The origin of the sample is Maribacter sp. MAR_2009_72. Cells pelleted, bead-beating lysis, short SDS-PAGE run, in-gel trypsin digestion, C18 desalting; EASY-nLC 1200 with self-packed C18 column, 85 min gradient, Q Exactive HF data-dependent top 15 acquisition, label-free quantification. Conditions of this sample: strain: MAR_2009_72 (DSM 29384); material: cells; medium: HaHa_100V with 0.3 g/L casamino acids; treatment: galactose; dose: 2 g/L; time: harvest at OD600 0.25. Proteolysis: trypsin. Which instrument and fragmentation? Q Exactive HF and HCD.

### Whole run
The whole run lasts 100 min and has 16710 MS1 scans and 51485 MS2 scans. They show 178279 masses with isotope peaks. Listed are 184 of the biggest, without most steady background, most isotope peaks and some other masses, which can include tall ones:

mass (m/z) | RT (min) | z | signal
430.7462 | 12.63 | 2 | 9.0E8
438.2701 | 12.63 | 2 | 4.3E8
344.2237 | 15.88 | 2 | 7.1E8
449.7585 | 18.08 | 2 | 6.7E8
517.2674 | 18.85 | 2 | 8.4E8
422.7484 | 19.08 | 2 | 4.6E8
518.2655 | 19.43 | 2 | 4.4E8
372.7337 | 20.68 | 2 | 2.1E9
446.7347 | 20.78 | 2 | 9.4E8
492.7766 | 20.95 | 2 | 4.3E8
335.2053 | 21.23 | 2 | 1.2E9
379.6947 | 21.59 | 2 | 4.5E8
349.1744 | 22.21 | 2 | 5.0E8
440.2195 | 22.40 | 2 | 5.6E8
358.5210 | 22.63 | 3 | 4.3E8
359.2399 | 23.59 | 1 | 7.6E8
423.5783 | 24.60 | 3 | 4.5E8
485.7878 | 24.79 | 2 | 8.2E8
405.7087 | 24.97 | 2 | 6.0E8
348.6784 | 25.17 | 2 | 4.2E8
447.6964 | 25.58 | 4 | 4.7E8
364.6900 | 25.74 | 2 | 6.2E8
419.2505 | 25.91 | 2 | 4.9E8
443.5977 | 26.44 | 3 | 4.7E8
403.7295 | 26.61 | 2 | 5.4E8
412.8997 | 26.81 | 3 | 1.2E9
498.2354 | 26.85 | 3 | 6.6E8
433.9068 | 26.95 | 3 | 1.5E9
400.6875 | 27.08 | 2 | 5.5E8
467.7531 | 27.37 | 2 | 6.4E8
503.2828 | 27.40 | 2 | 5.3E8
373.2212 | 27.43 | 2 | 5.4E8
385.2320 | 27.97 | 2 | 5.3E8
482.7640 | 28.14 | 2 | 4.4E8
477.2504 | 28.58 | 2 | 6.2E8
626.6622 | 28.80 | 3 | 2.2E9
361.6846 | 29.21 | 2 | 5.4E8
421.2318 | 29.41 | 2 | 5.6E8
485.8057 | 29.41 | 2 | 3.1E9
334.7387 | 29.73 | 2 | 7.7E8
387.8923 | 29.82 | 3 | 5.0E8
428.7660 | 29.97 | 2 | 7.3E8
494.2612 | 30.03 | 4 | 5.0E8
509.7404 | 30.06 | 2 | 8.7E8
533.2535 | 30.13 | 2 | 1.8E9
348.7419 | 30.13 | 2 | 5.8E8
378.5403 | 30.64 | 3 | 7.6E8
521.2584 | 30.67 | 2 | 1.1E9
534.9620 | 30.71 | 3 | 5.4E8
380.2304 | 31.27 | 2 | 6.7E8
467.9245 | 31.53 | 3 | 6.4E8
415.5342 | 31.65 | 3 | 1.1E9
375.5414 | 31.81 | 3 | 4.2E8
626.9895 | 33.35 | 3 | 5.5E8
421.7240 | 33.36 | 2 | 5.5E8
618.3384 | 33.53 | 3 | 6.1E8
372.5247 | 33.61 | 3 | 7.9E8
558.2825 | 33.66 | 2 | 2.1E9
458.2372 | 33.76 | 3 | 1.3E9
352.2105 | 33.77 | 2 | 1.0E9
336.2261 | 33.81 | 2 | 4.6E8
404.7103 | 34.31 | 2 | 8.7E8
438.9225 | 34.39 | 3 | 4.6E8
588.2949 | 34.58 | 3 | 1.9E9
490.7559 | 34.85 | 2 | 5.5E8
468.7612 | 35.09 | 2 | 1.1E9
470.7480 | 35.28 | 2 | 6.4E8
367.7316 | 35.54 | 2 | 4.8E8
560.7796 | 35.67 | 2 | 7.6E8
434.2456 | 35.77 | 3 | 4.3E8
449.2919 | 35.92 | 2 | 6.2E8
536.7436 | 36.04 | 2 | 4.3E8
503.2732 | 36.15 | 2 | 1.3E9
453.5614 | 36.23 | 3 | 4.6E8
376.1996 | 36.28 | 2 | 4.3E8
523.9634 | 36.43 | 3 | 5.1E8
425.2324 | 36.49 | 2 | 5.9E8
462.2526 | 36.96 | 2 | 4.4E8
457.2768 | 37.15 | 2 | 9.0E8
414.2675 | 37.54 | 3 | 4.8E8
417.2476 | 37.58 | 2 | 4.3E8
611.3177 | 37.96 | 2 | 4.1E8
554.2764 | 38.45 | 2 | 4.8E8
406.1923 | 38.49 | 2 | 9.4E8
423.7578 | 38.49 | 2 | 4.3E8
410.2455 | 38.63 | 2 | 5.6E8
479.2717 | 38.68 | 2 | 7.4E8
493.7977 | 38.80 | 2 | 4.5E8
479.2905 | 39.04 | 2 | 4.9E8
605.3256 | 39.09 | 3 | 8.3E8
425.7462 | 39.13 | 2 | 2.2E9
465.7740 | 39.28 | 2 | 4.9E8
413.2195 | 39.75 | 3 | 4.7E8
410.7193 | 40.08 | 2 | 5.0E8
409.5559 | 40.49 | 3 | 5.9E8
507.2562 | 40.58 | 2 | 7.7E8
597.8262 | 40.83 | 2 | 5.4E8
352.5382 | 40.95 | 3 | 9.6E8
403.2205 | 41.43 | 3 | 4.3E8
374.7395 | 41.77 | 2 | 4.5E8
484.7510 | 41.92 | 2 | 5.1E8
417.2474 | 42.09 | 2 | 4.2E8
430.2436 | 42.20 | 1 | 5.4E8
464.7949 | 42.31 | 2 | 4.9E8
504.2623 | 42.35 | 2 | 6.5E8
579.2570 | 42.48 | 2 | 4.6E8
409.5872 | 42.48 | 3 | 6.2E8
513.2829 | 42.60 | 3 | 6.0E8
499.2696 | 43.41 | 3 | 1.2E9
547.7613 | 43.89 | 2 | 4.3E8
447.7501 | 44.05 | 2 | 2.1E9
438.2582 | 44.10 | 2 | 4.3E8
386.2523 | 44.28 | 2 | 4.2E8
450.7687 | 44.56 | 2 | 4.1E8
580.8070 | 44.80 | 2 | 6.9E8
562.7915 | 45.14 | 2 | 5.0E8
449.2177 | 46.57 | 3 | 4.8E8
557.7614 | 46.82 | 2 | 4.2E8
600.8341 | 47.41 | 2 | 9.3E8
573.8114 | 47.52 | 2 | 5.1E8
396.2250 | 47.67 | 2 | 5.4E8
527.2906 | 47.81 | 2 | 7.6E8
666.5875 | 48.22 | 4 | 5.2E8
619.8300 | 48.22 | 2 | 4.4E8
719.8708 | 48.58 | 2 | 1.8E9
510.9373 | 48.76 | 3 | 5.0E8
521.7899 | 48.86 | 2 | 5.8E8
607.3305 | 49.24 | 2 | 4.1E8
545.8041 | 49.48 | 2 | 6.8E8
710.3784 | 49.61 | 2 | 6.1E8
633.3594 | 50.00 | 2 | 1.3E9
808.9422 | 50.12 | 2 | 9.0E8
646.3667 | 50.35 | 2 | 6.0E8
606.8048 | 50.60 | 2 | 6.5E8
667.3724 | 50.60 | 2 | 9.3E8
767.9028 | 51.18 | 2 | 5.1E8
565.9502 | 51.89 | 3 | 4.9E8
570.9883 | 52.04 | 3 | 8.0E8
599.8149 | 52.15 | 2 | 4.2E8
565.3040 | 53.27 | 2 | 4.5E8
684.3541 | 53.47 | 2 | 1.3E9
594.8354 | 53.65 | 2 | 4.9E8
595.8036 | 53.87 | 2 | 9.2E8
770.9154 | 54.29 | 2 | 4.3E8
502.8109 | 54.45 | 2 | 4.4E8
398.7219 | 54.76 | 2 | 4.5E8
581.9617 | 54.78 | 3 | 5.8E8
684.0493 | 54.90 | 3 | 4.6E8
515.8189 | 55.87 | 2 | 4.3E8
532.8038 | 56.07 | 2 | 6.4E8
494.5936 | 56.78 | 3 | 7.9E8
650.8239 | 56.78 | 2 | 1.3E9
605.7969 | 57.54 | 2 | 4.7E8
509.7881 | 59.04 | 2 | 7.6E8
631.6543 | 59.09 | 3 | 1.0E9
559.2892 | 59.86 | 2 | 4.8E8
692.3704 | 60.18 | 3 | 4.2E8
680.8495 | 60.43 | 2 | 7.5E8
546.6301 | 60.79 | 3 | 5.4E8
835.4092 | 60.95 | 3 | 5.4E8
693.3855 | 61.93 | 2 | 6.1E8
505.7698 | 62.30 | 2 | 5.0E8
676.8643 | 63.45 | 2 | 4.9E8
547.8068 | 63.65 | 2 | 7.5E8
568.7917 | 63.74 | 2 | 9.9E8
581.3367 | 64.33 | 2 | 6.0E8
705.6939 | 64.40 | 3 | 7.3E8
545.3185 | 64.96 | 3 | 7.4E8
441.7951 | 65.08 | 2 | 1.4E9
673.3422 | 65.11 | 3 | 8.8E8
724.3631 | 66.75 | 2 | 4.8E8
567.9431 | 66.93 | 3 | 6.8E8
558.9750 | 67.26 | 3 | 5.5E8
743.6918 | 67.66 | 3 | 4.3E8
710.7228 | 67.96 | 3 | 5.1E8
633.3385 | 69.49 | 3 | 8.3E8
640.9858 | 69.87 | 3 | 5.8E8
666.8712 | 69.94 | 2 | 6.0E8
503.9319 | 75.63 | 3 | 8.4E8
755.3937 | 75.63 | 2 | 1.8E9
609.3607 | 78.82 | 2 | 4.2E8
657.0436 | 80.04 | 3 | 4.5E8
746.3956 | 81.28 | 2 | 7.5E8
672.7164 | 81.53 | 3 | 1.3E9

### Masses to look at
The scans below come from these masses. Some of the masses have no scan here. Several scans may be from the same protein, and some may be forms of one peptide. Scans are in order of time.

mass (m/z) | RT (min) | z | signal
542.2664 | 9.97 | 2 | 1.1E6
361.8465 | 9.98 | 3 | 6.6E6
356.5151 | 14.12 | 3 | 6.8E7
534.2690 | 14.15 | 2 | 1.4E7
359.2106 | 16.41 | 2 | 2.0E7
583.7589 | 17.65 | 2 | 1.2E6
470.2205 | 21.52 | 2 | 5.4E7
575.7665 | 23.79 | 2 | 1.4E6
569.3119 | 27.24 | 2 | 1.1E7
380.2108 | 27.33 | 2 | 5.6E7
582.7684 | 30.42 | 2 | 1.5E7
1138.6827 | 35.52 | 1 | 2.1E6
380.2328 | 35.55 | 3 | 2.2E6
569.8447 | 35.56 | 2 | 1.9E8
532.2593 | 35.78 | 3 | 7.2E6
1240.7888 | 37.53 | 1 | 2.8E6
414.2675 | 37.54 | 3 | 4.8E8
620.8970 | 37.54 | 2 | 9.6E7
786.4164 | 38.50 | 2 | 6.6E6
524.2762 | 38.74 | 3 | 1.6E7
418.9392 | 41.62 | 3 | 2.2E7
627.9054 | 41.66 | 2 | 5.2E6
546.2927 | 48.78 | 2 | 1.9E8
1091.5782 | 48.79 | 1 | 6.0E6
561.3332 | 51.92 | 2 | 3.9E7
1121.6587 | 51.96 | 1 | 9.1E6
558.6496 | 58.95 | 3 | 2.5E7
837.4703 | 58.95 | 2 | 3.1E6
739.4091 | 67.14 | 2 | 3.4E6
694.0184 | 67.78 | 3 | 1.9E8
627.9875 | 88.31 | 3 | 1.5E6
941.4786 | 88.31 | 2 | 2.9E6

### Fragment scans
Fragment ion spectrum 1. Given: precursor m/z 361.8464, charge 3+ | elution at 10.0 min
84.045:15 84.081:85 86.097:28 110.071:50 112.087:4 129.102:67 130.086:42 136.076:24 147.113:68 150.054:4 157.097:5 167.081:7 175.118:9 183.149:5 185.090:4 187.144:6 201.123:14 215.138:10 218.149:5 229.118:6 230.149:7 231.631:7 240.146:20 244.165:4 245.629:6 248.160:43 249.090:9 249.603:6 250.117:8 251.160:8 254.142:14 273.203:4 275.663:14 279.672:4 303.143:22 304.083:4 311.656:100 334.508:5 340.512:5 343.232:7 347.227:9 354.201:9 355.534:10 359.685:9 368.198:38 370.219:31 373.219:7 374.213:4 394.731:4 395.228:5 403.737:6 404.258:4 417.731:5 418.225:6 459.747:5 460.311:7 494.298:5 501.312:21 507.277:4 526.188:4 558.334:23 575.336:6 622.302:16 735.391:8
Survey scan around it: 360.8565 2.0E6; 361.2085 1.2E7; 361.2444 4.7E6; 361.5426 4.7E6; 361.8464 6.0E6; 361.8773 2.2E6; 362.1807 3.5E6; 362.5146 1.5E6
Ions assigned: 147.113: y1 +K, 404.258: y3 +TR, 501.312: y4 +P, 251.160: y4 2+, 558.334: y5 +G, 279.672: y5 2+, 418.225: y7 2+ +NY, 249.090: b2 +TM(ox), 129.102: y1-H2O, 130.086: y1-NH3, 185.090: b2-CH4SO, 340.512: precursor-CH4SO 3+, 84.081: imm K-NH3, 112.087: imm R-NH3, 136.076: imm Y
Rank 1: TM(ox)NYGPTRK (99%)
Source protein: Large ribosomal subunit protein uL23 (rplW, A0ABU7INR2, Maribacter cobaltidurans)
Probable co-eluting peptide: RVNHDLVTK/3 at m/z 361.21, with 248.160: y2, 347.227: y3, 370.219: b3, 460.311: y4, 507.277: b4, 575.336: y5, 622.302: b5, 735.391: b6

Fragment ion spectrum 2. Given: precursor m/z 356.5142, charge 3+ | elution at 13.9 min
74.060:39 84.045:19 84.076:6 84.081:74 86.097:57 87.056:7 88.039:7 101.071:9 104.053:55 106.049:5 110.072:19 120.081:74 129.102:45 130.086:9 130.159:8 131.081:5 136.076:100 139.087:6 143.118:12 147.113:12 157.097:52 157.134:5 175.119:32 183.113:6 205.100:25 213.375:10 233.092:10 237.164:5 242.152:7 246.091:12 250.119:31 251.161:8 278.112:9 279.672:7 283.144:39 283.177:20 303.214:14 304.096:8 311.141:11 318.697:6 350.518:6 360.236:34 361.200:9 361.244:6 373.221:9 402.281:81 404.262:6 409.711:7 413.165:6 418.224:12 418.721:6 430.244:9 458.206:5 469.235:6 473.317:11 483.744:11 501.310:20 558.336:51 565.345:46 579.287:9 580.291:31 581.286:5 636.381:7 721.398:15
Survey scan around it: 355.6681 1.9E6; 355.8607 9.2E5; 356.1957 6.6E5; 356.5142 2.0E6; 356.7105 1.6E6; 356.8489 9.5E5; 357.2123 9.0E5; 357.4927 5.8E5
Compared with scan 1, the neutral mass is about 16.00 Da lighter. Recurring here: that scan's y1, y3, y4, y4 2+, y5, y5 2+ and y7 2+. Shifted by that mass: scan 1's b2 to 233.092.
Ions assigned: 147.113: y1 +K, 74.060: y1 2+, 303.214: y2 +R, 404.262: y3 +T, 501.310: y4 +P, 251.161: y4 2+, 558.336: y5 +G, 279.672: y5 2+, 721.398: y6 +Y, 361.200: y6 2+, 418.224: y7 2+ +N, 483.744: y8 2+ +M, 233.092: b2 +TM, 129.102: y1-H2O, 130.086: y1-NH3, 242.152: y4-H2O 2+, 409.711: y7-NH3 2+, 205.100: a2, 84.081: imm K-NH3, 87.056: imm N, 104.053: imm M, 136.076: imm Y
Rank 1: TMNYGPTRK (99%)
Source protein: Large ribosomal subunit protein uL23 (rplW, A0ABU7INR2, Maribacter cobaltidurans)

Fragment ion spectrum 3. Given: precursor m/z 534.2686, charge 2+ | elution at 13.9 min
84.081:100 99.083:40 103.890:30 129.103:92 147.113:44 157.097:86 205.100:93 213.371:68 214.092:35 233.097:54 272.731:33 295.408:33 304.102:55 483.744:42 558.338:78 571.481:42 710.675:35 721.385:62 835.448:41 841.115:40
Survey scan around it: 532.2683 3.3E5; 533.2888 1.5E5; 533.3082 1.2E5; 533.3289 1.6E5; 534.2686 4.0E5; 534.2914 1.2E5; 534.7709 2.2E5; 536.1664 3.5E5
Same neutral mass as scan 2, at another charge and at about the same time. The peaks in common include scan 2's b2, y1, y5, y6 and y8 2+.
Ions assigned: 147.113: y1 +K, 558.338: y5, 721.385: y6 +Y, 835.448: y7 +N, 483.744: y8 2+ +M, 233.097: b2 +TM, 129.103: y1-H2O, 205.100: a2, 84.081: imm K-NH3
Rank 1: TMNYGPTRK (99%)
Source protein: Large ribosomal subunit protein uL23 (rplW, A0ABU7INR2, Maribacter cobaltidurans)

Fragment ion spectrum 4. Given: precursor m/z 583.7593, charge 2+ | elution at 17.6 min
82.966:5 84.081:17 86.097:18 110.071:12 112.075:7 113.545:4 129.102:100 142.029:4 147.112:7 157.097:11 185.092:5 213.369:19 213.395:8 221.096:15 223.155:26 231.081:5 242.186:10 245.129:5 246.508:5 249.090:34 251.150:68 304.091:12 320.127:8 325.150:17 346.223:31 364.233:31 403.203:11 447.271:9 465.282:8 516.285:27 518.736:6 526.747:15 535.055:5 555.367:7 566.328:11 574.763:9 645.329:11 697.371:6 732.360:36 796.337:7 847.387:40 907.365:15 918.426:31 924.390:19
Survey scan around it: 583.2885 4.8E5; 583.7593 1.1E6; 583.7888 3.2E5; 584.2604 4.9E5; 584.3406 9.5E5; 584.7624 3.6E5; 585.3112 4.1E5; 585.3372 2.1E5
Ions assigned: 403.203: y3 +NNR, 516.285: y4 +L, 645.329: y5 +E, 732.360: y6 +S, 847.387: y7 +D, 918.426: y8 +A, 249.090: b2 +M(ox)T, 320.127: b3 +A, 185.092: b2-CH4SO, 231.081: b2-H2O, 221.096: a2, 86.097: imm L/I
Rank 1: M(ox)TADSELNNR (99%)
Source protein: Large ribosomal subunit protein uL23 (rplW, A0ABU7INR2, Maribacter cobaltidurans)

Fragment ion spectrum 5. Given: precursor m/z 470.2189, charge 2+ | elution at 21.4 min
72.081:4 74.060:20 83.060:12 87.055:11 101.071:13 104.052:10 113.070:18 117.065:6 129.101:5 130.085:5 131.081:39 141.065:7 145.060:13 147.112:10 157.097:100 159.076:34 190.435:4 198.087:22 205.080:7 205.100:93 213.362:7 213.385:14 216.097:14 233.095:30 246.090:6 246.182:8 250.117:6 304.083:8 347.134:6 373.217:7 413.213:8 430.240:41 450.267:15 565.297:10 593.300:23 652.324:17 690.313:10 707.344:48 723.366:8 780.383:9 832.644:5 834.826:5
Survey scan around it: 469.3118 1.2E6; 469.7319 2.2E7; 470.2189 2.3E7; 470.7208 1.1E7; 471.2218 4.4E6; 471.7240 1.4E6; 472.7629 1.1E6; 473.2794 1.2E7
Relative to scan 2, the neutral mass is about 128.10 Da lighter. The peaks in common include that scan's b2. Moved by the same mass: scan 2's y4 to 373.217 (y3 here), y5 to 430.240 (y4 here), y6 to 593.300 (y5 here).
Ions assigned: 373.217: y3 +PTR, 430.240: y4 +G, 593.300: y5 +Y, 707.344: y6 +N, 233.095: b2 +TM, 347.134: b3 +N, 413.213: y4-NH3, 690.313: y6-NH3, 74.060: a1, 205.100: a2, 87.055: imm N, 104.052: imm M
Rank 1: TMNYGPTR (75%)
Source protein: Large ribosomal subunit protein uL23 (rplW, A0ABU7INR2, Maribacter cobaltidurans), if the peptide is right

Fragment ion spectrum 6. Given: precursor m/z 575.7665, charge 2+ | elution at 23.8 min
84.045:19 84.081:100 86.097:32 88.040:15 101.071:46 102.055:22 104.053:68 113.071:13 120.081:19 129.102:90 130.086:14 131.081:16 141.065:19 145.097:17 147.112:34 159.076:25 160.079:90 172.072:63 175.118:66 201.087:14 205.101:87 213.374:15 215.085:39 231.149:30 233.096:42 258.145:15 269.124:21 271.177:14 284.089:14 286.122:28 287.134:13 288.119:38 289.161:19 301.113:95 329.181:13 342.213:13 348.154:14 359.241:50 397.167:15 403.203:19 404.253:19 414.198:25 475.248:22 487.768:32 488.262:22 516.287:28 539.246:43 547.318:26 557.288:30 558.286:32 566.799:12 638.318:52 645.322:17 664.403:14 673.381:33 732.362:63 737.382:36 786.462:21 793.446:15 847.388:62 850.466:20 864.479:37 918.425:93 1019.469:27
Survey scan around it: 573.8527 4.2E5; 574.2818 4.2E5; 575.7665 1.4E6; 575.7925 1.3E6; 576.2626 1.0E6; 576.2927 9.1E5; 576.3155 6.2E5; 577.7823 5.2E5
Compared with scan 4, this peptide measures about 15.99 Da lighter. Shared peaks include scan 4's y3, y4, y6, y7 and y8.
Ions assigned: 175.118: y1 +R, 289.161: y2 +N, 403.203: y3 +N, 516.287: y4 +L, 732.362: y6 +SE, 847.388: y7 +D, 918.425: y8 +A, 1019.469: y9 +T, 233.096: b2 +MT, 215.085: b2-H2O, 286.122: b3-H2O, 205.101: a2, 288.119: internal-TAD, 84.045: imm E-H2O, 86.097: imm L/I, 88.040: imm D, 102.055: imm E, 104.053: imm M
Rank 1: MTADSELNNR (90%)
Source protein: Large ribosomal subunit protein uL23 (rplW, A0ABU7INR2, Maribacter cobaltidurans)
Probable co-eluting peptide: NGEIVVGSTM(ox)K/2 at m/z 575.79, with 147.112: y1, 172.072: b2, 301.113: b3, 414.198: b4, 539.246: y5, 638.318: y6, 737.382: y7, 850.466: y8

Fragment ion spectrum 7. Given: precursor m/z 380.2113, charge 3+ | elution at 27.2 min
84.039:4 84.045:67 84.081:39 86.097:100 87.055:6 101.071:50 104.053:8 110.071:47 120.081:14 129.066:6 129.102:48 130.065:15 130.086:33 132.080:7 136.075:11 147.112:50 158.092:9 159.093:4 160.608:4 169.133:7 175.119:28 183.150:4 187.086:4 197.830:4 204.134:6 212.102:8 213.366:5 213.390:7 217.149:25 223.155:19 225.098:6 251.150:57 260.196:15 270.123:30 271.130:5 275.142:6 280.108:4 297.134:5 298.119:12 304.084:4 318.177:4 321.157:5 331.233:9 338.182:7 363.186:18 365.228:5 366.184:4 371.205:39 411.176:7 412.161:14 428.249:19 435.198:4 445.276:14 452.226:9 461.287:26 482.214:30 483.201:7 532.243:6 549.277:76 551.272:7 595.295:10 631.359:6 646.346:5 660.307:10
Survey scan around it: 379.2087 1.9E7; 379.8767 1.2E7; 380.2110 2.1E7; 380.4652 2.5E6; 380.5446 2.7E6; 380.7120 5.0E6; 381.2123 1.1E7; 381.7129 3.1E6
Ions assigned: 175.119: y1 +R, 338.182: y2 +Y, 452.226: y3 +N, 549.277: y4 +P, 275.142: y4 2+, 251.150: b2 +HL, 461.287: b4 +PI, 158.092: y1-NH3, 321.157: y2-NH3, 435.198: y3-NH3, 660.307: y5-NH3, 223.155: a2, 84.045: imm Q-NH3, 86.097: imm L/I, 87.055: imm N, 101.071: imm Q, 110.071: imm H, 136.075: imm Y
Rank 1: HLPIQPNYR with an M+1 precursor (99%)
Source protein: Pyrimidine operon attenuation protein / uracil phosphoribosyltransferase (SAMN05192540_0062, A0A1H4J1G7, Maribacter dokdonensis)

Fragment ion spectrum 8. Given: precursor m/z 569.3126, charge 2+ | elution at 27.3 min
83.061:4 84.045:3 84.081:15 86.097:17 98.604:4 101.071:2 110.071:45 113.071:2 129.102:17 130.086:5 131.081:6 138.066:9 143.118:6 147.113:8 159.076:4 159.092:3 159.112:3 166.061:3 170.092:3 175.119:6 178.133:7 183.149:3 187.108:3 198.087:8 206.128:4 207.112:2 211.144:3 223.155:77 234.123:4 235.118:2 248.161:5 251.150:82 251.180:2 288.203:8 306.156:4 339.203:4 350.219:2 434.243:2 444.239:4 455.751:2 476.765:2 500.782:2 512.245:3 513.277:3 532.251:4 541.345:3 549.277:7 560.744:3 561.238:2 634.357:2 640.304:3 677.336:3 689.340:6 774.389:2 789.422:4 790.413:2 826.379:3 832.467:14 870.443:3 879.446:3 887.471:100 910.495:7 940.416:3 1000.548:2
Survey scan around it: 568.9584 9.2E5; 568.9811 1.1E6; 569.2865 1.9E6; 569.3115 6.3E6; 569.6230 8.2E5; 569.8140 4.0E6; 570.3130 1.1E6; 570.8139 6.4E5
Ions assigned: 175.119: y1 +R, 549.277: y4 +PNY, 677.336: y5 +Q, 790.413: y6 +I, 887.471: y7 +P, 444.239: y7 2+, 1000.548: y8 +L, 500.782: y8 2+, 251.150: b2 +HL, 532.251: y4-NH3, 870.443: y7-NH3, 223.155: a2, 183.149: internal-LP-CO, 211.144: internal-LP, 339.203: internal-PIQ, 84.045: imm Q-NH3, 86.097: imm L/I, 101.071: imm Q, 110.071: imm H
Rank 1: HLPIQPNYR (99%)
Source protein: Pyrimidine operon attenuation protein / uracil phosphoribosyltransferase (SAMN05192540_0062, A0A1H4J1G7, Maribacter dokdonensis)

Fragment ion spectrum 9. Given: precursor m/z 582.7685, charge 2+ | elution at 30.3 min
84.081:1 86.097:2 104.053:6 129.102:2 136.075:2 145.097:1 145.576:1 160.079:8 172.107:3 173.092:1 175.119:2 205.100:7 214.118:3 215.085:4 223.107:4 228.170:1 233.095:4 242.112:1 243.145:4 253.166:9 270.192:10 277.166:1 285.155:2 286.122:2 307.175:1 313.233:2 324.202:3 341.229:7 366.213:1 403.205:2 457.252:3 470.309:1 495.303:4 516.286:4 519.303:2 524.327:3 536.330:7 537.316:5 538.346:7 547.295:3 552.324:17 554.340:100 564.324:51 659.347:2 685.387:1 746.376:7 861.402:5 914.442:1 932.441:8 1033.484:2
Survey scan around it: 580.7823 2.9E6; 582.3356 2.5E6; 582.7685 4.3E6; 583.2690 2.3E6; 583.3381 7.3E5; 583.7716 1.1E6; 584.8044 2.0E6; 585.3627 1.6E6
Compared with scan 6, the neutral mass is about 14.00 Da heavier. The peaks in common include scan 6's b2, y1, y3 and y4. Moved by the same mass: that scan's y6 to 746.376, y7 to 861.402, y8 to 932.441, y9 to 1033.484.
Ions assigned: 175.119: y1 +R, 403.205: y3 +NN, 516.286: y4 +L, 659.347: y5 +E(me), 746.376: y6 +S, 861.402: y7 +D, 932.441: y8 +A, 1033.484: y9 +T, 233.095: b2 +MT, 914.442: y8-H2O, 215.085: b2-H2O, 286.122: b3-H2O, 205.100: a2, 86.097: imm L/I, 104.053: imm M
Rank 1: MTADSE(me)LNNR (90%)
Source protein: Large ribosomal subunit protein uL23 (rplW, A0ABU7INR2, Maribacter cobaltidurans)

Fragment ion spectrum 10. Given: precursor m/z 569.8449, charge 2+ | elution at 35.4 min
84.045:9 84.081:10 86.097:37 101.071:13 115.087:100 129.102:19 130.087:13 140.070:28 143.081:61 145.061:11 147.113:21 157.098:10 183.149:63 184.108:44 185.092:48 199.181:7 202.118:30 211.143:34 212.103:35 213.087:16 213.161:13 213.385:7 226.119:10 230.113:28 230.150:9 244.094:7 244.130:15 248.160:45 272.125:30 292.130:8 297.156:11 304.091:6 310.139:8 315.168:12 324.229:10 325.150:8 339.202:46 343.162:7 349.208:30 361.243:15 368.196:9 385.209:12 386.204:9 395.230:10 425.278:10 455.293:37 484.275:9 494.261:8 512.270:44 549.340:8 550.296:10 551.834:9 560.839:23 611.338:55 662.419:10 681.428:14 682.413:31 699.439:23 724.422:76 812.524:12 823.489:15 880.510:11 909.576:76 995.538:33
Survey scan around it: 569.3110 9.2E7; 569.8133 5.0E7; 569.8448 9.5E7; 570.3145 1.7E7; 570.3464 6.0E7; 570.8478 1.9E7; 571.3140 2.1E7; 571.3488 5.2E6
Ions assigned: 147.113: y1 +K, 248.160: y2 +T, 361.243: y3 +I, 699.439: y6 +QPI, 812.524: y7 +I, 909.576: y8 +P, 455.293: y8 2+, 230.113: b2 +QT, 129.102: y1-H2O, 130.087: y1-NH3, 230.150: y2-H2O, 681.428: y6-H2O, 682.413: y6-NH3, 212.103: b2-H2O, 213.087: b2-NH3, 310.139: b3-NH3, 550.296: b5-H2O, 101.071: a1, 202.118: a2, 560.839: precursor-H2O 2+, 324.229: internal-PII, 339.202: internal-PIQ, 425.278: internal-PIIT, 549.340: internal-PIQPI, 662.419: internal-PIQPII, 84.045: imm Q-NH3, 84.081: imm K-NH3, 86.097: imm L/I
Rank 1: QTPIQPIITK (99%)

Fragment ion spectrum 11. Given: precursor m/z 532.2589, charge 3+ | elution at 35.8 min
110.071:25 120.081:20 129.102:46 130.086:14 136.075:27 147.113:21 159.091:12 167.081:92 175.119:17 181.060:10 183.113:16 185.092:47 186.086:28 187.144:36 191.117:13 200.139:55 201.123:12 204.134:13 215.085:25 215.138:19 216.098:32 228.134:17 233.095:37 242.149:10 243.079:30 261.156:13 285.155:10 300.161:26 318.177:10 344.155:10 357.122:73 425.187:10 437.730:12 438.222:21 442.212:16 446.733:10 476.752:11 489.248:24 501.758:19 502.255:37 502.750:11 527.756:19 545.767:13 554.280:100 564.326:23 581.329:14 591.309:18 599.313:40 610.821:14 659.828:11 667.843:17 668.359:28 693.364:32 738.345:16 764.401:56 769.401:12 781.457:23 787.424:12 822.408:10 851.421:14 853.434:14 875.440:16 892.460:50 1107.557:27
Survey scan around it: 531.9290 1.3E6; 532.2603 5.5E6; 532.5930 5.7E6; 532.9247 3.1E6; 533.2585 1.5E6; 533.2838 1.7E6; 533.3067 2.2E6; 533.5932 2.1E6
Ions assigned: 147.113: y1 +K, 564.326: y4 +NFR, 693.364: y5 +E, 764.401: y6 +A, 892.460: y7 +Q, 446.733: y7 2+, 1107.557: y9 +SQ, 554.280: y9 2+, 610.821: y10 2+ +I, 667.843: y11 2+ +N, 489.248: y12 3+ +M, 129.102: y1-H2O, 130.086: y1-NH3, 875.440: y7-NH3, 437.730: y7-H2O 2+, 438.222: y7-NH3 2+, 501.758: y8-H2O 2+, 502.255: y8-NH3 2+, 545.767: y9-NH3 2+, 243.079: b2-H2O, 357.122: b3-H2O, 233.095: a2, 183.113: internal-IS-H2O, 200.139: internal-NI-CO, 201.123: internal-IS, 216.098: internal-SQ, 228.134: internal-NI, 344.155: internal-SQQ, 120.081: imm F
Rank 1: EMNISQQAENFRK (99%)

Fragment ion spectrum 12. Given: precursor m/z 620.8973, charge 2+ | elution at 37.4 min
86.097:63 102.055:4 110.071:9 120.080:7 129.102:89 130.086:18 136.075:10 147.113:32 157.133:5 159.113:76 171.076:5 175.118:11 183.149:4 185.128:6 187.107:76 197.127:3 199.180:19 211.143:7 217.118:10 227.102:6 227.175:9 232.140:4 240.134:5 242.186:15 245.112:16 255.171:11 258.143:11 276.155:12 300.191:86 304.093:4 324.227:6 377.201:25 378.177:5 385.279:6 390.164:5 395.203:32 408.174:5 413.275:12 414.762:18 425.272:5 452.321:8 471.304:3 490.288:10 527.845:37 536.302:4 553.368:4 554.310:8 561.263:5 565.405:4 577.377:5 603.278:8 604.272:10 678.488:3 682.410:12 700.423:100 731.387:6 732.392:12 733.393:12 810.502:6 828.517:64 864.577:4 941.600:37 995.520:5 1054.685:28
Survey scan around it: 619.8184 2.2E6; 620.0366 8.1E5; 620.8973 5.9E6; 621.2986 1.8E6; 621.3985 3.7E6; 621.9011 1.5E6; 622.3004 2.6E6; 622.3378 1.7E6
Ions assigned: 147.113: y1 +K, 276.155: y2 +E, 377.201: y3 +T, 490.288: y4 +I, 700.423: y6 +PI, 828.517: y7 +K, 414.762: y7 2+, 941.600: y8 +I, 471.304: y8 2+, 1054.685: y9 +L, 527.845: y9 2+, 577.377: y10 2+ +V, 187.107: b2 +SV, 300.191: b3 +L, 413.275: b4 +I, 129.102: y1-H2O, 130.086: y1-NH3, 258.143: y2-H2O, 682.410: y6-H2O, 810.502: y7-H2O, 159.113: a2, 385.279: a4, 183.149: internal-PI-CO, 199.180: internal-LI-CO, 211.143: internal-PI, 227.175: internal-LI, 242.186: internal-IK, 324.227: internal-PII, 425.272: internal-PIIT, 452.321: internal-LIKP, 86.097: imm L/I, 102.055: imm E
Rank 1: SVLIKPIITEK (99%)
Source protein: Large ribosomal subunit protein uL23 (rplW, A0ABU7INR2, Maribacter cobaltidurans)

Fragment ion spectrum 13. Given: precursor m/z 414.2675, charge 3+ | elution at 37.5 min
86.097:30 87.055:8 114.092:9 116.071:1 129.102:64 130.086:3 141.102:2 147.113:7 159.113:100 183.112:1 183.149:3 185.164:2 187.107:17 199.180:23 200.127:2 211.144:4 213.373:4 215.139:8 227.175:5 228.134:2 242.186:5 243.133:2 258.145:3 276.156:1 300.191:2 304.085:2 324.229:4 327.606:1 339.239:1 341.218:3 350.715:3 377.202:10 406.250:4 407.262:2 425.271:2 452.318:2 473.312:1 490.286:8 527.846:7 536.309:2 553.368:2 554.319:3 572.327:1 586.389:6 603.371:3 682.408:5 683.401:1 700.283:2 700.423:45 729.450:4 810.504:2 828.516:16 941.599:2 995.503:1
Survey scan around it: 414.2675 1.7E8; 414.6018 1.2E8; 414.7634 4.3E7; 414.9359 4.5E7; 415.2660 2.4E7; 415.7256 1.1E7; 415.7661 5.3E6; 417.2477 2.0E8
The same neutral mass as scan 12, in a different charge state and at about the same time. The peaks in common include scan 12's y1, y2, y3, y4, y6, y7, y8 and y9 2+.
Ions assigned: 147.113: y1 +K, 276.156: y2 +E, 377.202: y3 +T, 490.286: y4 +I, 603.371: y5 +I, 700.423: y6 +P, 350.715: y6 2+, 828.516: y7 +K, 941.599: y8 +I, 527.846: y9 2+ +L, 187.107: b2 +SV, 300.191: b3 +L, 129.102: y1-H2O, 130.086: y1-NH3, 258.145: y2-H2O, 682.408: y6-H2O, 683.401: y6-NH3, 810.504: y7-H2O, 406.250: y7-NH3 2+, 159.113: a2, 183.149: internal-PI-CO, 199.180: internal-LI-CO, 211.144: internal-PI, 215.139: internal-IT, 227.175: internal-LI, 242.186: internal-IK, 324.229: internal-PII, 339.239: internal-IKP, 554.319: internal-PIITE, 86.097: imm L/I
Rank 1: SVLIKPIITEK (99%)
Source protein: Large ribosomal subunit protein uL23 (rplW, A0ABU7INR2, Maribacter cobaltidurans)

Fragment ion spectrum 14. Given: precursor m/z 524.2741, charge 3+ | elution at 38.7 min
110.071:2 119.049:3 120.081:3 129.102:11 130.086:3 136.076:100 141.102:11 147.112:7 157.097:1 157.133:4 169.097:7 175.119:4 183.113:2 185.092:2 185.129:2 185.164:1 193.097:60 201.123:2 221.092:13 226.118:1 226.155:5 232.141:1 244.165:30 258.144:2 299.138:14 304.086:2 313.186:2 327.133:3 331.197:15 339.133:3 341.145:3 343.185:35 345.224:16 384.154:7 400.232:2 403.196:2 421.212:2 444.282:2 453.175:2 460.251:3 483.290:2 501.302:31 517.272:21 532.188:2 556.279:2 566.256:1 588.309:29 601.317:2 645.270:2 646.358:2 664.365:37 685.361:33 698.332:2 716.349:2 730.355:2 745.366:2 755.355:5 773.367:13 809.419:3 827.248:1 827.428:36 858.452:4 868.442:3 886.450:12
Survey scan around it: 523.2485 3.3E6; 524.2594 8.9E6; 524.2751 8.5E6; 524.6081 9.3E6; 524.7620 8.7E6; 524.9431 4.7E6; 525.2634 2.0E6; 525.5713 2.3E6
Ions assigned: 175.119: y1 +R, 232.141: y2 +G, 345.224: y3 +L, 460.251: y4 +D, 517.272: y5 +G, 588.309: y6 +A, 685.361: y7 +P, 343.185: y7 2+, 601.317: b5, 716.349: b6 +D, 773.367: b7 +G, 886.450: b8 +L, 556.279: b11 2+ +PAG, 698.332: b6-H2O, 755.355: b7-H2O, 868.442: b8-H2O, 745.366: a7, 858.452: a8, 226.118: internal-PAG, 341.145: internal-PAGD
Rank 1: KLTEEDGLPAGDLGR (99%)
Probable co-eluting peptide: GYYYGLSPK/2 at m/z 524.26, with 147.112: y1, 221.092: b2, 244.165: y2, 331.197: y3, 384.154: b3, 444.282: y4, 501.302: y5, 664.365: y6, 827.428: y7

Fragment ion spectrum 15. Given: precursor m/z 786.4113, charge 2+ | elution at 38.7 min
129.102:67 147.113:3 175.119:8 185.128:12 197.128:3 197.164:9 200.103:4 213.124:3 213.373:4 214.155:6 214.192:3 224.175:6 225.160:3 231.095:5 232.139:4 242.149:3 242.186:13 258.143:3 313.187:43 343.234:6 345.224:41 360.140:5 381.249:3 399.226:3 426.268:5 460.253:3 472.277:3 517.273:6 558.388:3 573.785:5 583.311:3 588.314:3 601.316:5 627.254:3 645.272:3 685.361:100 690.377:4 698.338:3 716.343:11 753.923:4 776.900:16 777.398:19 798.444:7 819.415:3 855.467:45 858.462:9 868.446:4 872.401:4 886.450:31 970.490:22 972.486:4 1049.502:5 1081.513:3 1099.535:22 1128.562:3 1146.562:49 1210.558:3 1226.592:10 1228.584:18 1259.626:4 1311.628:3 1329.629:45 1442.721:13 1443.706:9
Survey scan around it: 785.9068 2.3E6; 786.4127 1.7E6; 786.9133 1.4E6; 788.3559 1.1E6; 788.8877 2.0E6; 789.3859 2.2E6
Ions assigned: 175.119: y1 +R, 232.139: y2 +G, 345.224: y3 +L, 460.253: y4 +D, 517.273: y5 +G, 588.314: y6 +A, 685.361: y7 +P, 798.444: y8 +L, 855.467: y9 +G, 970.490: y10 +D, 1099.535: y11 +E, 1228.584: y12 +E, 1329.629: y13 +T, 1442.721: y14 +L, 242.186: b2 +KL, 343.234: b3 +T, 472.277: b4 +E, 601.316: b5 +E, 716.343: b6 +D, 886.450: b8 +GL, 1226.592: b12, 1081.513: y11-H2O, 1210.558: y12-H2O, 1311.628: y13-H2O, 224.175: b2-H2O, 225.160: b2-NH3, 583.311: b5-H2O, 698.338: b6-H2O, 868.446: b8-H2O, 214.192: a2, 776.900: precursor-H2O 2+, 777.398: precursor-NH3 2+, 360.140: internal-TEE
Rank 1: KLTEEDGLPAGDLGR with an M+1 precursor (99%)

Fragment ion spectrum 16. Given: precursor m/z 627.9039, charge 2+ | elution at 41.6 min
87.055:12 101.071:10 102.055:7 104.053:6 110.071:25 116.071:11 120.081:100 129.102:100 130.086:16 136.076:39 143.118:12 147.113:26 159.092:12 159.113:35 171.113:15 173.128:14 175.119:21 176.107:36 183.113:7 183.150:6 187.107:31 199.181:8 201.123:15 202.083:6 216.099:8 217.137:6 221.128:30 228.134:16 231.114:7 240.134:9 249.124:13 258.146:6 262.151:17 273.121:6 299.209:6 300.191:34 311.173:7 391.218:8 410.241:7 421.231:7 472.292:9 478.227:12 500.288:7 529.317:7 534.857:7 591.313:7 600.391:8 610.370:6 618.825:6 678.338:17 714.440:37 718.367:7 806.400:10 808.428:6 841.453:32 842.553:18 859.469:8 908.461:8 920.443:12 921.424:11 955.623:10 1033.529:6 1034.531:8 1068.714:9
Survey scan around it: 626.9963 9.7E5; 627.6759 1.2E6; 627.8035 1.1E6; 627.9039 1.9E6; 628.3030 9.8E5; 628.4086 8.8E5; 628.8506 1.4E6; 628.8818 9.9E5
Compared with scan 13, the neutral mass is about 14.01 Da heavier. The peaks in common include that scan's b2, b3 and y1. Shifted by that mass, divided by the ion's charge: scan 13's y3 to 391.218, y6 to 714.440, y8 to 955.623, y9 2+ to 534.857.
Ions assigned: 147.113: y1 +K, 391.218: y3 +TE(me), 714.440: y6 +PII, 955.623: y8 +IK, 534.857: y9 2+ +L, 187.107: b2 +SV, 300.191: b3 +L, 129.102: y1-H2O, 130.086: y1-NH3, 159.113: a2
Rank 1: SVLIKPIITE(me)K (75%)
Source protein: Large ribosomal subunit protein uL23 (rplW, A0ABU7INR2, Maribacter cobaltidurans), if the peptide is right

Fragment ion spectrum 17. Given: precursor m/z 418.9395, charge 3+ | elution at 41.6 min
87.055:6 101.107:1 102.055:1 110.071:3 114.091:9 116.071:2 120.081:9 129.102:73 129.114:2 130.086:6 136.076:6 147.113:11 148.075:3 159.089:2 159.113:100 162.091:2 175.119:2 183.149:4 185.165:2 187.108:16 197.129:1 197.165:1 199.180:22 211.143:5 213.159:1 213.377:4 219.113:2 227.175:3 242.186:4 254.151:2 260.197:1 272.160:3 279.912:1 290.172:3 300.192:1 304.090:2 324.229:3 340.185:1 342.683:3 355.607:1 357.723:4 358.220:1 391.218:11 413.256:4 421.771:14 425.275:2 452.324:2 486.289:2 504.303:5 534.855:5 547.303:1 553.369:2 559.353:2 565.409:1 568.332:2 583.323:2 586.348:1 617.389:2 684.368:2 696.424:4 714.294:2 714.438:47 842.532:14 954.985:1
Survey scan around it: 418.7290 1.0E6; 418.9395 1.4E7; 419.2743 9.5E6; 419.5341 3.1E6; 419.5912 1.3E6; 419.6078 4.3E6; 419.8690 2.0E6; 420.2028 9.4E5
Relative to scan 13, the neutral mass is about 14.02 Da heavier. Recurring here: that scan's b2, b3 and y1. Moved by the same mass: scan 13's y2 to 290.172, y3 to 391.218, y4 to 504.303, y5 to 617.389, y6 to 714.438.
Ions assigned: 147.113: y1 +K, 290.172: y2 +E(me), 391.218: y3 +T, 504.303: y4 +I, 617.389: y5 +I, 714.438: y6 +P, 357.723: y6 2+, 842.532: y7 +K, 421.771: y7 2+, 534.855: y9 2+ +LI, 187.108: b2 +SV, 300.192: b3 +L, 129.102: y1-H2O, 130.086: y1-NH3, 272.160: y2-H2O, 486.289: y4-H2O, 696.424: y6-H2O, 159.113: a2, 183.149: internal-PI-CO, 185.165: internal-VL-CO, 199.180: internal-LI-CO, 211.143: internal-PI, 213.159: internal-VL, 227.175: internal-LI, 242.186: internal-IK, 324.229: internal-PII, 425.275: internal-PIIT, 452.324: internal-LIKP, 568.332: internal-PIITE(me), 101.107: imm K
Rank 1: SVLIKPIITE(me)K (90%)
Source protein: Large ribosomal subunit protein uL23 (rplW, A0ABU7INR2, Maribacter cobaltidurans)

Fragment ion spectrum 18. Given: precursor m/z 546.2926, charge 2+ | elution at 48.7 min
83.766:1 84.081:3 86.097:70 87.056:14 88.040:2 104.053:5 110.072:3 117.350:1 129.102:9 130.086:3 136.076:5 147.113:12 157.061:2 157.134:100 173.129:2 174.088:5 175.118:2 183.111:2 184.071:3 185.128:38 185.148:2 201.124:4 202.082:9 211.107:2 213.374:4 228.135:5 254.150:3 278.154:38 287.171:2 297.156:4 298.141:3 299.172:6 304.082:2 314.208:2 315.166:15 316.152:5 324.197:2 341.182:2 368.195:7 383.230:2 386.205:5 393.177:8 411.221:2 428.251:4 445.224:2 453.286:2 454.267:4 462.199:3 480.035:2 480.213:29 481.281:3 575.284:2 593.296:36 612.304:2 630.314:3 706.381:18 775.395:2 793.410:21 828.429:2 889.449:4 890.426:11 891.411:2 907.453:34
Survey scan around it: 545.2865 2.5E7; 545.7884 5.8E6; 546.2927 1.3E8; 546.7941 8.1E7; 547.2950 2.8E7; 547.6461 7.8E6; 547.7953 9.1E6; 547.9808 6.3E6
Ions assigned: 147.113: y1 +K, 278.154: y2 +M, 393.177: y3 +D, 480.213: y4 +S, 593.296: y5 +I, 297.156: y5 2+, 706.381: y6 +L, 793.410: y7 +S, 907.453: y8 +N, 185.128: b2 +AL, 299.172: b3 +N, 386.205: b4 +S, 129.102: y1-H2O, 130.086: y1-NH3, 462.199: y4-H2O, 575.284: y5-H2O, 775.395: y7-H2O, 889.449: y8-H2O, 890.426: y8-NH3, 445.224: y8-H2O 2+, 368.195: b4-H2O, 481.281: b5-H2O, 157.134: a2, 173.129: internal-SL-CO, 174.088: internal-NS-CO, 183.111: internal-SL-H2O, 184.071: internal-NS-H2O, 201.124: internal-SL, 202.082: internal-NS, 228.135: internal-LN, 298.141: internal-ISD-H2O, 314.208: internal-SLI, 315.166: internal-LNS, 316.152: internal-ISD, 428.251: internal-LNSL, 84.081: imm K-NH3, 86.097: imm L/I, 87.056: imm N, 88.040: imm D, 104.053: imm M
Rank 1: ALNSLISDMK (99%)

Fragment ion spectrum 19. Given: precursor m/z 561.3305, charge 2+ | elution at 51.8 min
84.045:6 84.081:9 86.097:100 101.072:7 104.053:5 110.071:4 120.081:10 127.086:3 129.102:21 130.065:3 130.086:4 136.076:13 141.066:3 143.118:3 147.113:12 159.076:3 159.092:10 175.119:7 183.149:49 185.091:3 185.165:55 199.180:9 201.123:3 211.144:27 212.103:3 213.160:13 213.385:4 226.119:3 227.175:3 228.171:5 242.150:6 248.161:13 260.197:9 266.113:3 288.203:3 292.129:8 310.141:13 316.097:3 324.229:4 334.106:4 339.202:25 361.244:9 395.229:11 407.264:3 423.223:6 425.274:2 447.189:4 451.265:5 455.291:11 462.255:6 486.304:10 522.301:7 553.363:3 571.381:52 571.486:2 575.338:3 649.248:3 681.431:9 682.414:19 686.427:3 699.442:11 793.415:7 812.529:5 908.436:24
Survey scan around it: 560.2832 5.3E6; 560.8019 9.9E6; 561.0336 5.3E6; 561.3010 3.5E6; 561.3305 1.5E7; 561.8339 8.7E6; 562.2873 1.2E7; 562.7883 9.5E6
Against scan 10, this peptide measures about 17.03 Da lighter. Recurring here: scan 10's y1, y2, y3, y6, y7 and y8 2+.
Ions assigned: 147.113: y1 +K, 248.161: y2 +T, 361.244: y3 +I, 571.381: y5 +PI, 699.442: y6 +Q, 812.529: y7 +I, 455.291: y8 2+ +P, 310.141: b3 +(pyro)-QTP, 423.223: b4 +I, 129.102: y1-H2O, 130.086: y1-NH3, 553.363: y5-H2O, 681.431: y6-H2O, 682.414: y6-NH3, 292.129: b3-H2O, 84.045: a1, 185.091: a2, 395.229: a4, 183.149: internal-PI-CO, 199.180: internal-II-CO, 211.144: internal-PI, 226.119: internal-QP, 227.175: internal-II, 242.150: internal-IQ, 324.229: internal-PII, 339.202: internal-PIQ, 425.274: internal-PIIT, 84.081: imm K-NH3, 86.097: imm L/I, 101.072: imm Q
Rank 1: (pyro)-QTPIQPIITK (99%)
Probable co-eluting peptide: LVDSMLSDIK/2 at m/z 560.80, with 213.160: b2, 260.197: y2, 462.255: y4, 575.338: y5, 793.415: y7, 908.436: y8

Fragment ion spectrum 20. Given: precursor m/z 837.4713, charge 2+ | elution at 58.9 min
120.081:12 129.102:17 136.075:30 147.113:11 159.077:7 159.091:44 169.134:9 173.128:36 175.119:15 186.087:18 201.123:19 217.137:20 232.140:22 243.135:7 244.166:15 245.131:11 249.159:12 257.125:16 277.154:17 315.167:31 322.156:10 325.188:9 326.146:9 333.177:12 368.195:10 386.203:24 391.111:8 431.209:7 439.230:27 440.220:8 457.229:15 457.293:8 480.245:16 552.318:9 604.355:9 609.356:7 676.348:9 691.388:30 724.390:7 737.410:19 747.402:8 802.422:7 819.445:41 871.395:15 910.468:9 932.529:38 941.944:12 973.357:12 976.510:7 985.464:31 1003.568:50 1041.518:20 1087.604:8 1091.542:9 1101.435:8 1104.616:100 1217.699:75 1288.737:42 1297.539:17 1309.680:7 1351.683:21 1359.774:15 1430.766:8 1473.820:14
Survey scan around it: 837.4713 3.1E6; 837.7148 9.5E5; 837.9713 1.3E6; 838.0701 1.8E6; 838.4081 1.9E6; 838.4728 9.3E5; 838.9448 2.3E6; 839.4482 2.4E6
Ions assigned: 147.113: y1 +K, 244.166: y2 +P, 457.293: y4 +GR, 604.355: y5 +F, 691.388: y6 +S, 819.445: y7 +Q, 932.529: y8 +L, 1003.568: y9 +A, 1104.616: y10 +T, 1217.699: y11 +L, 609.356: y11 2+, 1288.737: y12 +A, 1359.774: y13 +A, 1473.820: y14 +N, 737.410: y14 2+, 201.123: b2 +SI, 315.167: b3 +N, 386.203: b4 +A, 1430.766: b14, 129.102: y1-H2O, 802.422: y7-NH3, 368.195: b4-H2O, 439.230: b5-H2O, 552.318: b6-H2O, 724.390: b8-H2O, 173.128: a2, 186.087: internal-NA, 257.125: internal-NAA, 120.081: imm F
Rank 1: SINAALTALQSFGRPK (99%)
Source protein: Pyrimidine operon attenuation protein / uracil phosphoribosyltransferase (SAMN05192540_0062, A0A1H4J1G7, Maribacter dokdonensis)

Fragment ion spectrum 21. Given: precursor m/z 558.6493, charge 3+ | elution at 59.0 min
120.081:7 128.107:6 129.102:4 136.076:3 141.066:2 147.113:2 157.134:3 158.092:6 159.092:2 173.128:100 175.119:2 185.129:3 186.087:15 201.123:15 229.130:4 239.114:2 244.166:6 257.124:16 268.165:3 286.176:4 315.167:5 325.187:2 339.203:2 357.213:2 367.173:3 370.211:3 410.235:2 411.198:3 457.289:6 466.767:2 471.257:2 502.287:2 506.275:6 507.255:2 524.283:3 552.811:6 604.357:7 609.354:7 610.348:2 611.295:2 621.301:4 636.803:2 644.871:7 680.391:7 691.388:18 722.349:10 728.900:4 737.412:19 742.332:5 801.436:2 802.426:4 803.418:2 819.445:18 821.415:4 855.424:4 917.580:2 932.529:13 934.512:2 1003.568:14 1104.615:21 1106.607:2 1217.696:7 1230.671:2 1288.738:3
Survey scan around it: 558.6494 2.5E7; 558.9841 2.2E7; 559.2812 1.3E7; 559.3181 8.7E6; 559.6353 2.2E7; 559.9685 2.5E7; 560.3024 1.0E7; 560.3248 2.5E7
The same neutral mass as scan 20, at another charge and at about the same time. Shared peaks include that scan's y7, y8, y9, y10, y11, y11 2+, y12 and y14 2+.
Ions assigned: 147.113: y1 +K, 244.166: y2 +P, 457.289: y4 +GR, 604.357: y5 +F, 691.388: y6 +S, 819.445: y7 +Q, 932.529: y8 +L, 466.767: y8 2+, 1003.568: y9 +A, 502.287: y9 2+, 1104.615: y10 +T, 552.811: y10 2+, 1217.696: y11 +L, 609.354: y11 2+, 1288.738: y12 +A, 644.871: y12 2+, 680.391: y13 2+ +A, 737.412: y14 2+ +N, 201.123: b2 +SI, 315.167: b3 +N, 129.102: y1-H2O, 801.436: y7-H2O, 802.426: y7-NH3, 728.900: y14-NH3 2+, 173.128: a2, 157.134: internal-AL-CO, 158.092: internal-NA-CO, 185.129: internal-AL, 186.087: internal-NA, 257.124: internal-NAA, 268.165: internal-ALT-H2O, 286.176: internal-ALT, 357.213: internal-AALT, 370.211: internal-INAA, 120.081: imm F
Rank 1: SINAALTALQSFGRPK (99%)
Source protein: Pyrimidine operon attenuation protein / uracil phosphoribosyltransferase (SAMN05192540_0062, A0A1H4J1G7, Maribacter dokdonensis)

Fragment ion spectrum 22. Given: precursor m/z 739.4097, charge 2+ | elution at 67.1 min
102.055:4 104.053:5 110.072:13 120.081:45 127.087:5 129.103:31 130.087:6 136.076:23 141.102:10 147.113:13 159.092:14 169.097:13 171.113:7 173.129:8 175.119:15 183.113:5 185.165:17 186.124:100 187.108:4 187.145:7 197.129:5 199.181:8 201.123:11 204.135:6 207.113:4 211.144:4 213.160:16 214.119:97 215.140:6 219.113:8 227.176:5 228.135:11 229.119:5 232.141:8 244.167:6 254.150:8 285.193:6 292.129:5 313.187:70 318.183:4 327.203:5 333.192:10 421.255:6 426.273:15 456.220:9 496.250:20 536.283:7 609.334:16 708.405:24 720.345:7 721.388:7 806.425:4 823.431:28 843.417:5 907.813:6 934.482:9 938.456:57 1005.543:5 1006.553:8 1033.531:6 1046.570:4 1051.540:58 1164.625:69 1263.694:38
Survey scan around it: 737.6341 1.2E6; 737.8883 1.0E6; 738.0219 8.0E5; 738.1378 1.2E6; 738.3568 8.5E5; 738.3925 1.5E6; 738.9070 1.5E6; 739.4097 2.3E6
Ions assigned: 175.119: y1 +R, 232.141: y2 +G, 496.250: y4 +YT, 609.334: y5 +L, 708.405: y6 +V, 823.431: y7 +D, 938.456: y8 +D, 1051.540: y9 +I, 1164.625: y10 +L, 1263.694: y11 +V, 214.119: b2 +NV, 313.187: b3 +V, 426.273: b4 +L, 1033.531: y9-H2O, 186.124: a2, 285.193: a3, 185.165: internal-VL-CO, 199.181: internal-LI-CO, 201.123: internal-ID-CO, 213.160: internal-VL, 227.176: internal-LI, 229.119: internal-ID, 136.076: imm Y
Rank 1: NVVLIDDVLYTGR with an M+1 precursor (99%)
Source protein: Pyrimidine operon attenuation protein / uracil phosphoribosyltransferase (SAMN05192540_0062, A0A1H4J1G7, Maribacter dokdonensis)

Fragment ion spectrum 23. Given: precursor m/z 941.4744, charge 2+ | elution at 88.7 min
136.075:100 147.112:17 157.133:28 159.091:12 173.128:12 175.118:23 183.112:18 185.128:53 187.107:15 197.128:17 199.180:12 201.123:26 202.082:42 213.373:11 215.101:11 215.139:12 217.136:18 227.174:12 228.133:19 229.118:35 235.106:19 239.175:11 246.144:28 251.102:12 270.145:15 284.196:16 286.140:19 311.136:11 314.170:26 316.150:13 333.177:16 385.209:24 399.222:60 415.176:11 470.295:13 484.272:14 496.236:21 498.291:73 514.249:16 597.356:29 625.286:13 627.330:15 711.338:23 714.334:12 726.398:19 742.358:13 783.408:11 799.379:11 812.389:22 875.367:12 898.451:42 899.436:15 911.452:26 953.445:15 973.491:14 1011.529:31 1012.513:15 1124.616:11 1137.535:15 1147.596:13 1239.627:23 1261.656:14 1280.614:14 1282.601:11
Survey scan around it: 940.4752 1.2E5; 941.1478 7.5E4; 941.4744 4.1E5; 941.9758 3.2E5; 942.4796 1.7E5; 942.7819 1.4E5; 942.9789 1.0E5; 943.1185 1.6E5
Ions assigned: 246.144: y2 +NL, 333.177: y3 +S, 496.236: y4 +Y, 185.128: b2 +AI, 284.196: b3 +V, 399.222: b4 +D, 498.291: b5 +V, 597.356: b6 +V, 726.398: b7 +E, 898.451: b9 +GD, 1011.529: b10 +I, 1124.616: b11 +I, 1239.627: b12 +D, 228.133: y2-H2O, 229.118: y2-NH3, 316.150: y3-NH3, 625.286: y5-H2O, 157.133: a2, 470.295: a5, 187.107: internal-VD-CO, 199.180: internal-II-CO, 202.082: internal-SN, 215.101: internal-VD, 227.174: internal-II, 251.102: internal-YS, 286.140: internal-VEG, 311.136: internal-FY, 314.170: internal-VDV, 385.209: internal-VVEG, 136.075: imm Y
Rank 1: AIVDVVEGDIIDFYSNL (99%)
Source protein: Large ribosomal subunit protein uL23 (rplW, A0ABU7INR2, Maribacter cobaltidurans)

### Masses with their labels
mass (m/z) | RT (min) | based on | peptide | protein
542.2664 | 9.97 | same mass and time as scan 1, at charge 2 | TM(ox)NYGPTRK | rplW
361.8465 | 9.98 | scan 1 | TM(ox)NYGPTRK | rplW
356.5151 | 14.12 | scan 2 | TMNYGPTRK | rplW
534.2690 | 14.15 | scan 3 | TMNYGPTRK | rplW
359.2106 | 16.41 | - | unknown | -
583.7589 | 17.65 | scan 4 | M(ox)TADSELNNR | rplW
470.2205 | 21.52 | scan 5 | TMNYGPTR (uncertain) | rplW, if the peptide is right
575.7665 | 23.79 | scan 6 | MTADSELNNR | rplW
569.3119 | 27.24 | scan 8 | HLPIQPNYR | Pyrimidine operon attenuation protein / uracil phosphoribosyltransferase (A0A1H4J1G7)
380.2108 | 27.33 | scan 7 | HLPIQPNYR with an M+1 precursor | Pyrimidine operon attenuation protein / uracil phosphoribosyltransferase (A0A1H4J1G7)
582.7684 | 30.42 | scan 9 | MTADSE(me)LNNR | rplW
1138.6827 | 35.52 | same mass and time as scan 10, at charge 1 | QTPIQPIITK | -
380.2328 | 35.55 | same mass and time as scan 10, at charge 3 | QTPIQPIITK | -
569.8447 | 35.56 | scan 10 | QTPIQPIITK | -
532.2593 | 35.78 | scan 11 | EMNISQQAENFRK | -
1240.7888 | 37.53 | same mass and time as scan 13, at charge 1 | SVLIKPIITEK | rplW
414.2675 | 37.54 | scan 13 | SVLIKPIITEK | rplW
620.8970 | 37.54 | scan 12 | SVLIKPIITEK | rplW
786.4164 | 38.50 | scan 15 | KLTEEDGLPAGDLGR with an M+1 precursor | -
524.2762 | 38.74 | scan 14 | KLTEEDGLPAGDLGR | -
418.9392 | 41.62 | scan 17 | SVLIKPIITE(me)K | rplW
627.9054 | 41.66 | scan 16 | SVLIKPIITE(me)K (uncertain) | rplW, if the peptide is right
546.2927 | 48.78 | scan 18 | ALNSLISDMK | -
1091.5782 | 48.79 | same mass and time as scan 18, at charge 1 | ALNSLISDMK | -
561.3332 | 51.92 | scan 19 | (pyro)-QTPIQPIITK | -
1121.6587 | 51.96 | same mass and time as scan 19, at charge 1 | (pyro)-QTPIQPIITK | -
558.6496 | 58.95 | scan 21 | SINAALTALQSFGRPK | Pyrimidine operon attenuation protein / uracil phosphoribosyltransferase (A0A1H4J1G7)
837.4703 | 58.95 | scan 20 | SINAALTALQSFGRPK | Pyrimidine operon attenuation protein / uracil phosphoribosyltransferase (A0A1H4J1G7)
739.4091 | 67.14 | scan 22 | NVVLIDDVLYTGR with an M+1 precursor | Pyrimidine operon attenuation protein / uracil phosphoribosyltransferase (A0A1H4J1G7)
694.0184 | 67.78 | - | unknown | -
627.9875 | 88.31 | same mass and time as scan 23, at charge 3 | AIVDVVEGDIIDFYSNL | rplW
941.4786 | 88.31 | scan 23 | AIVDVVEGDIIDFYSNL | rplW

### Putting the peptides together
- Scans 1, 2, 3, 4, 6, 9, 12, 13, 17 and 23: 4 peptides of Large ribosomal subunit protein uL23 (rplW, A0ABU7INR2, Maribacter cobaltidurans). These scans cover residues 2-22, 53-61 and 80-96 of its 96 residues. Scans 5 and 16 may belong here too.
- Scans 7, 8, 20, 21 and 22: 3 peptides of Pyrimidine operon attenuation protein / uracil phosphoribosyltransferase (SAMN05192540_0062, A0A1H4J1G7, Maribacter dokdonensis). These scans cover residues 98-126 and 141-149 of its 179 residues.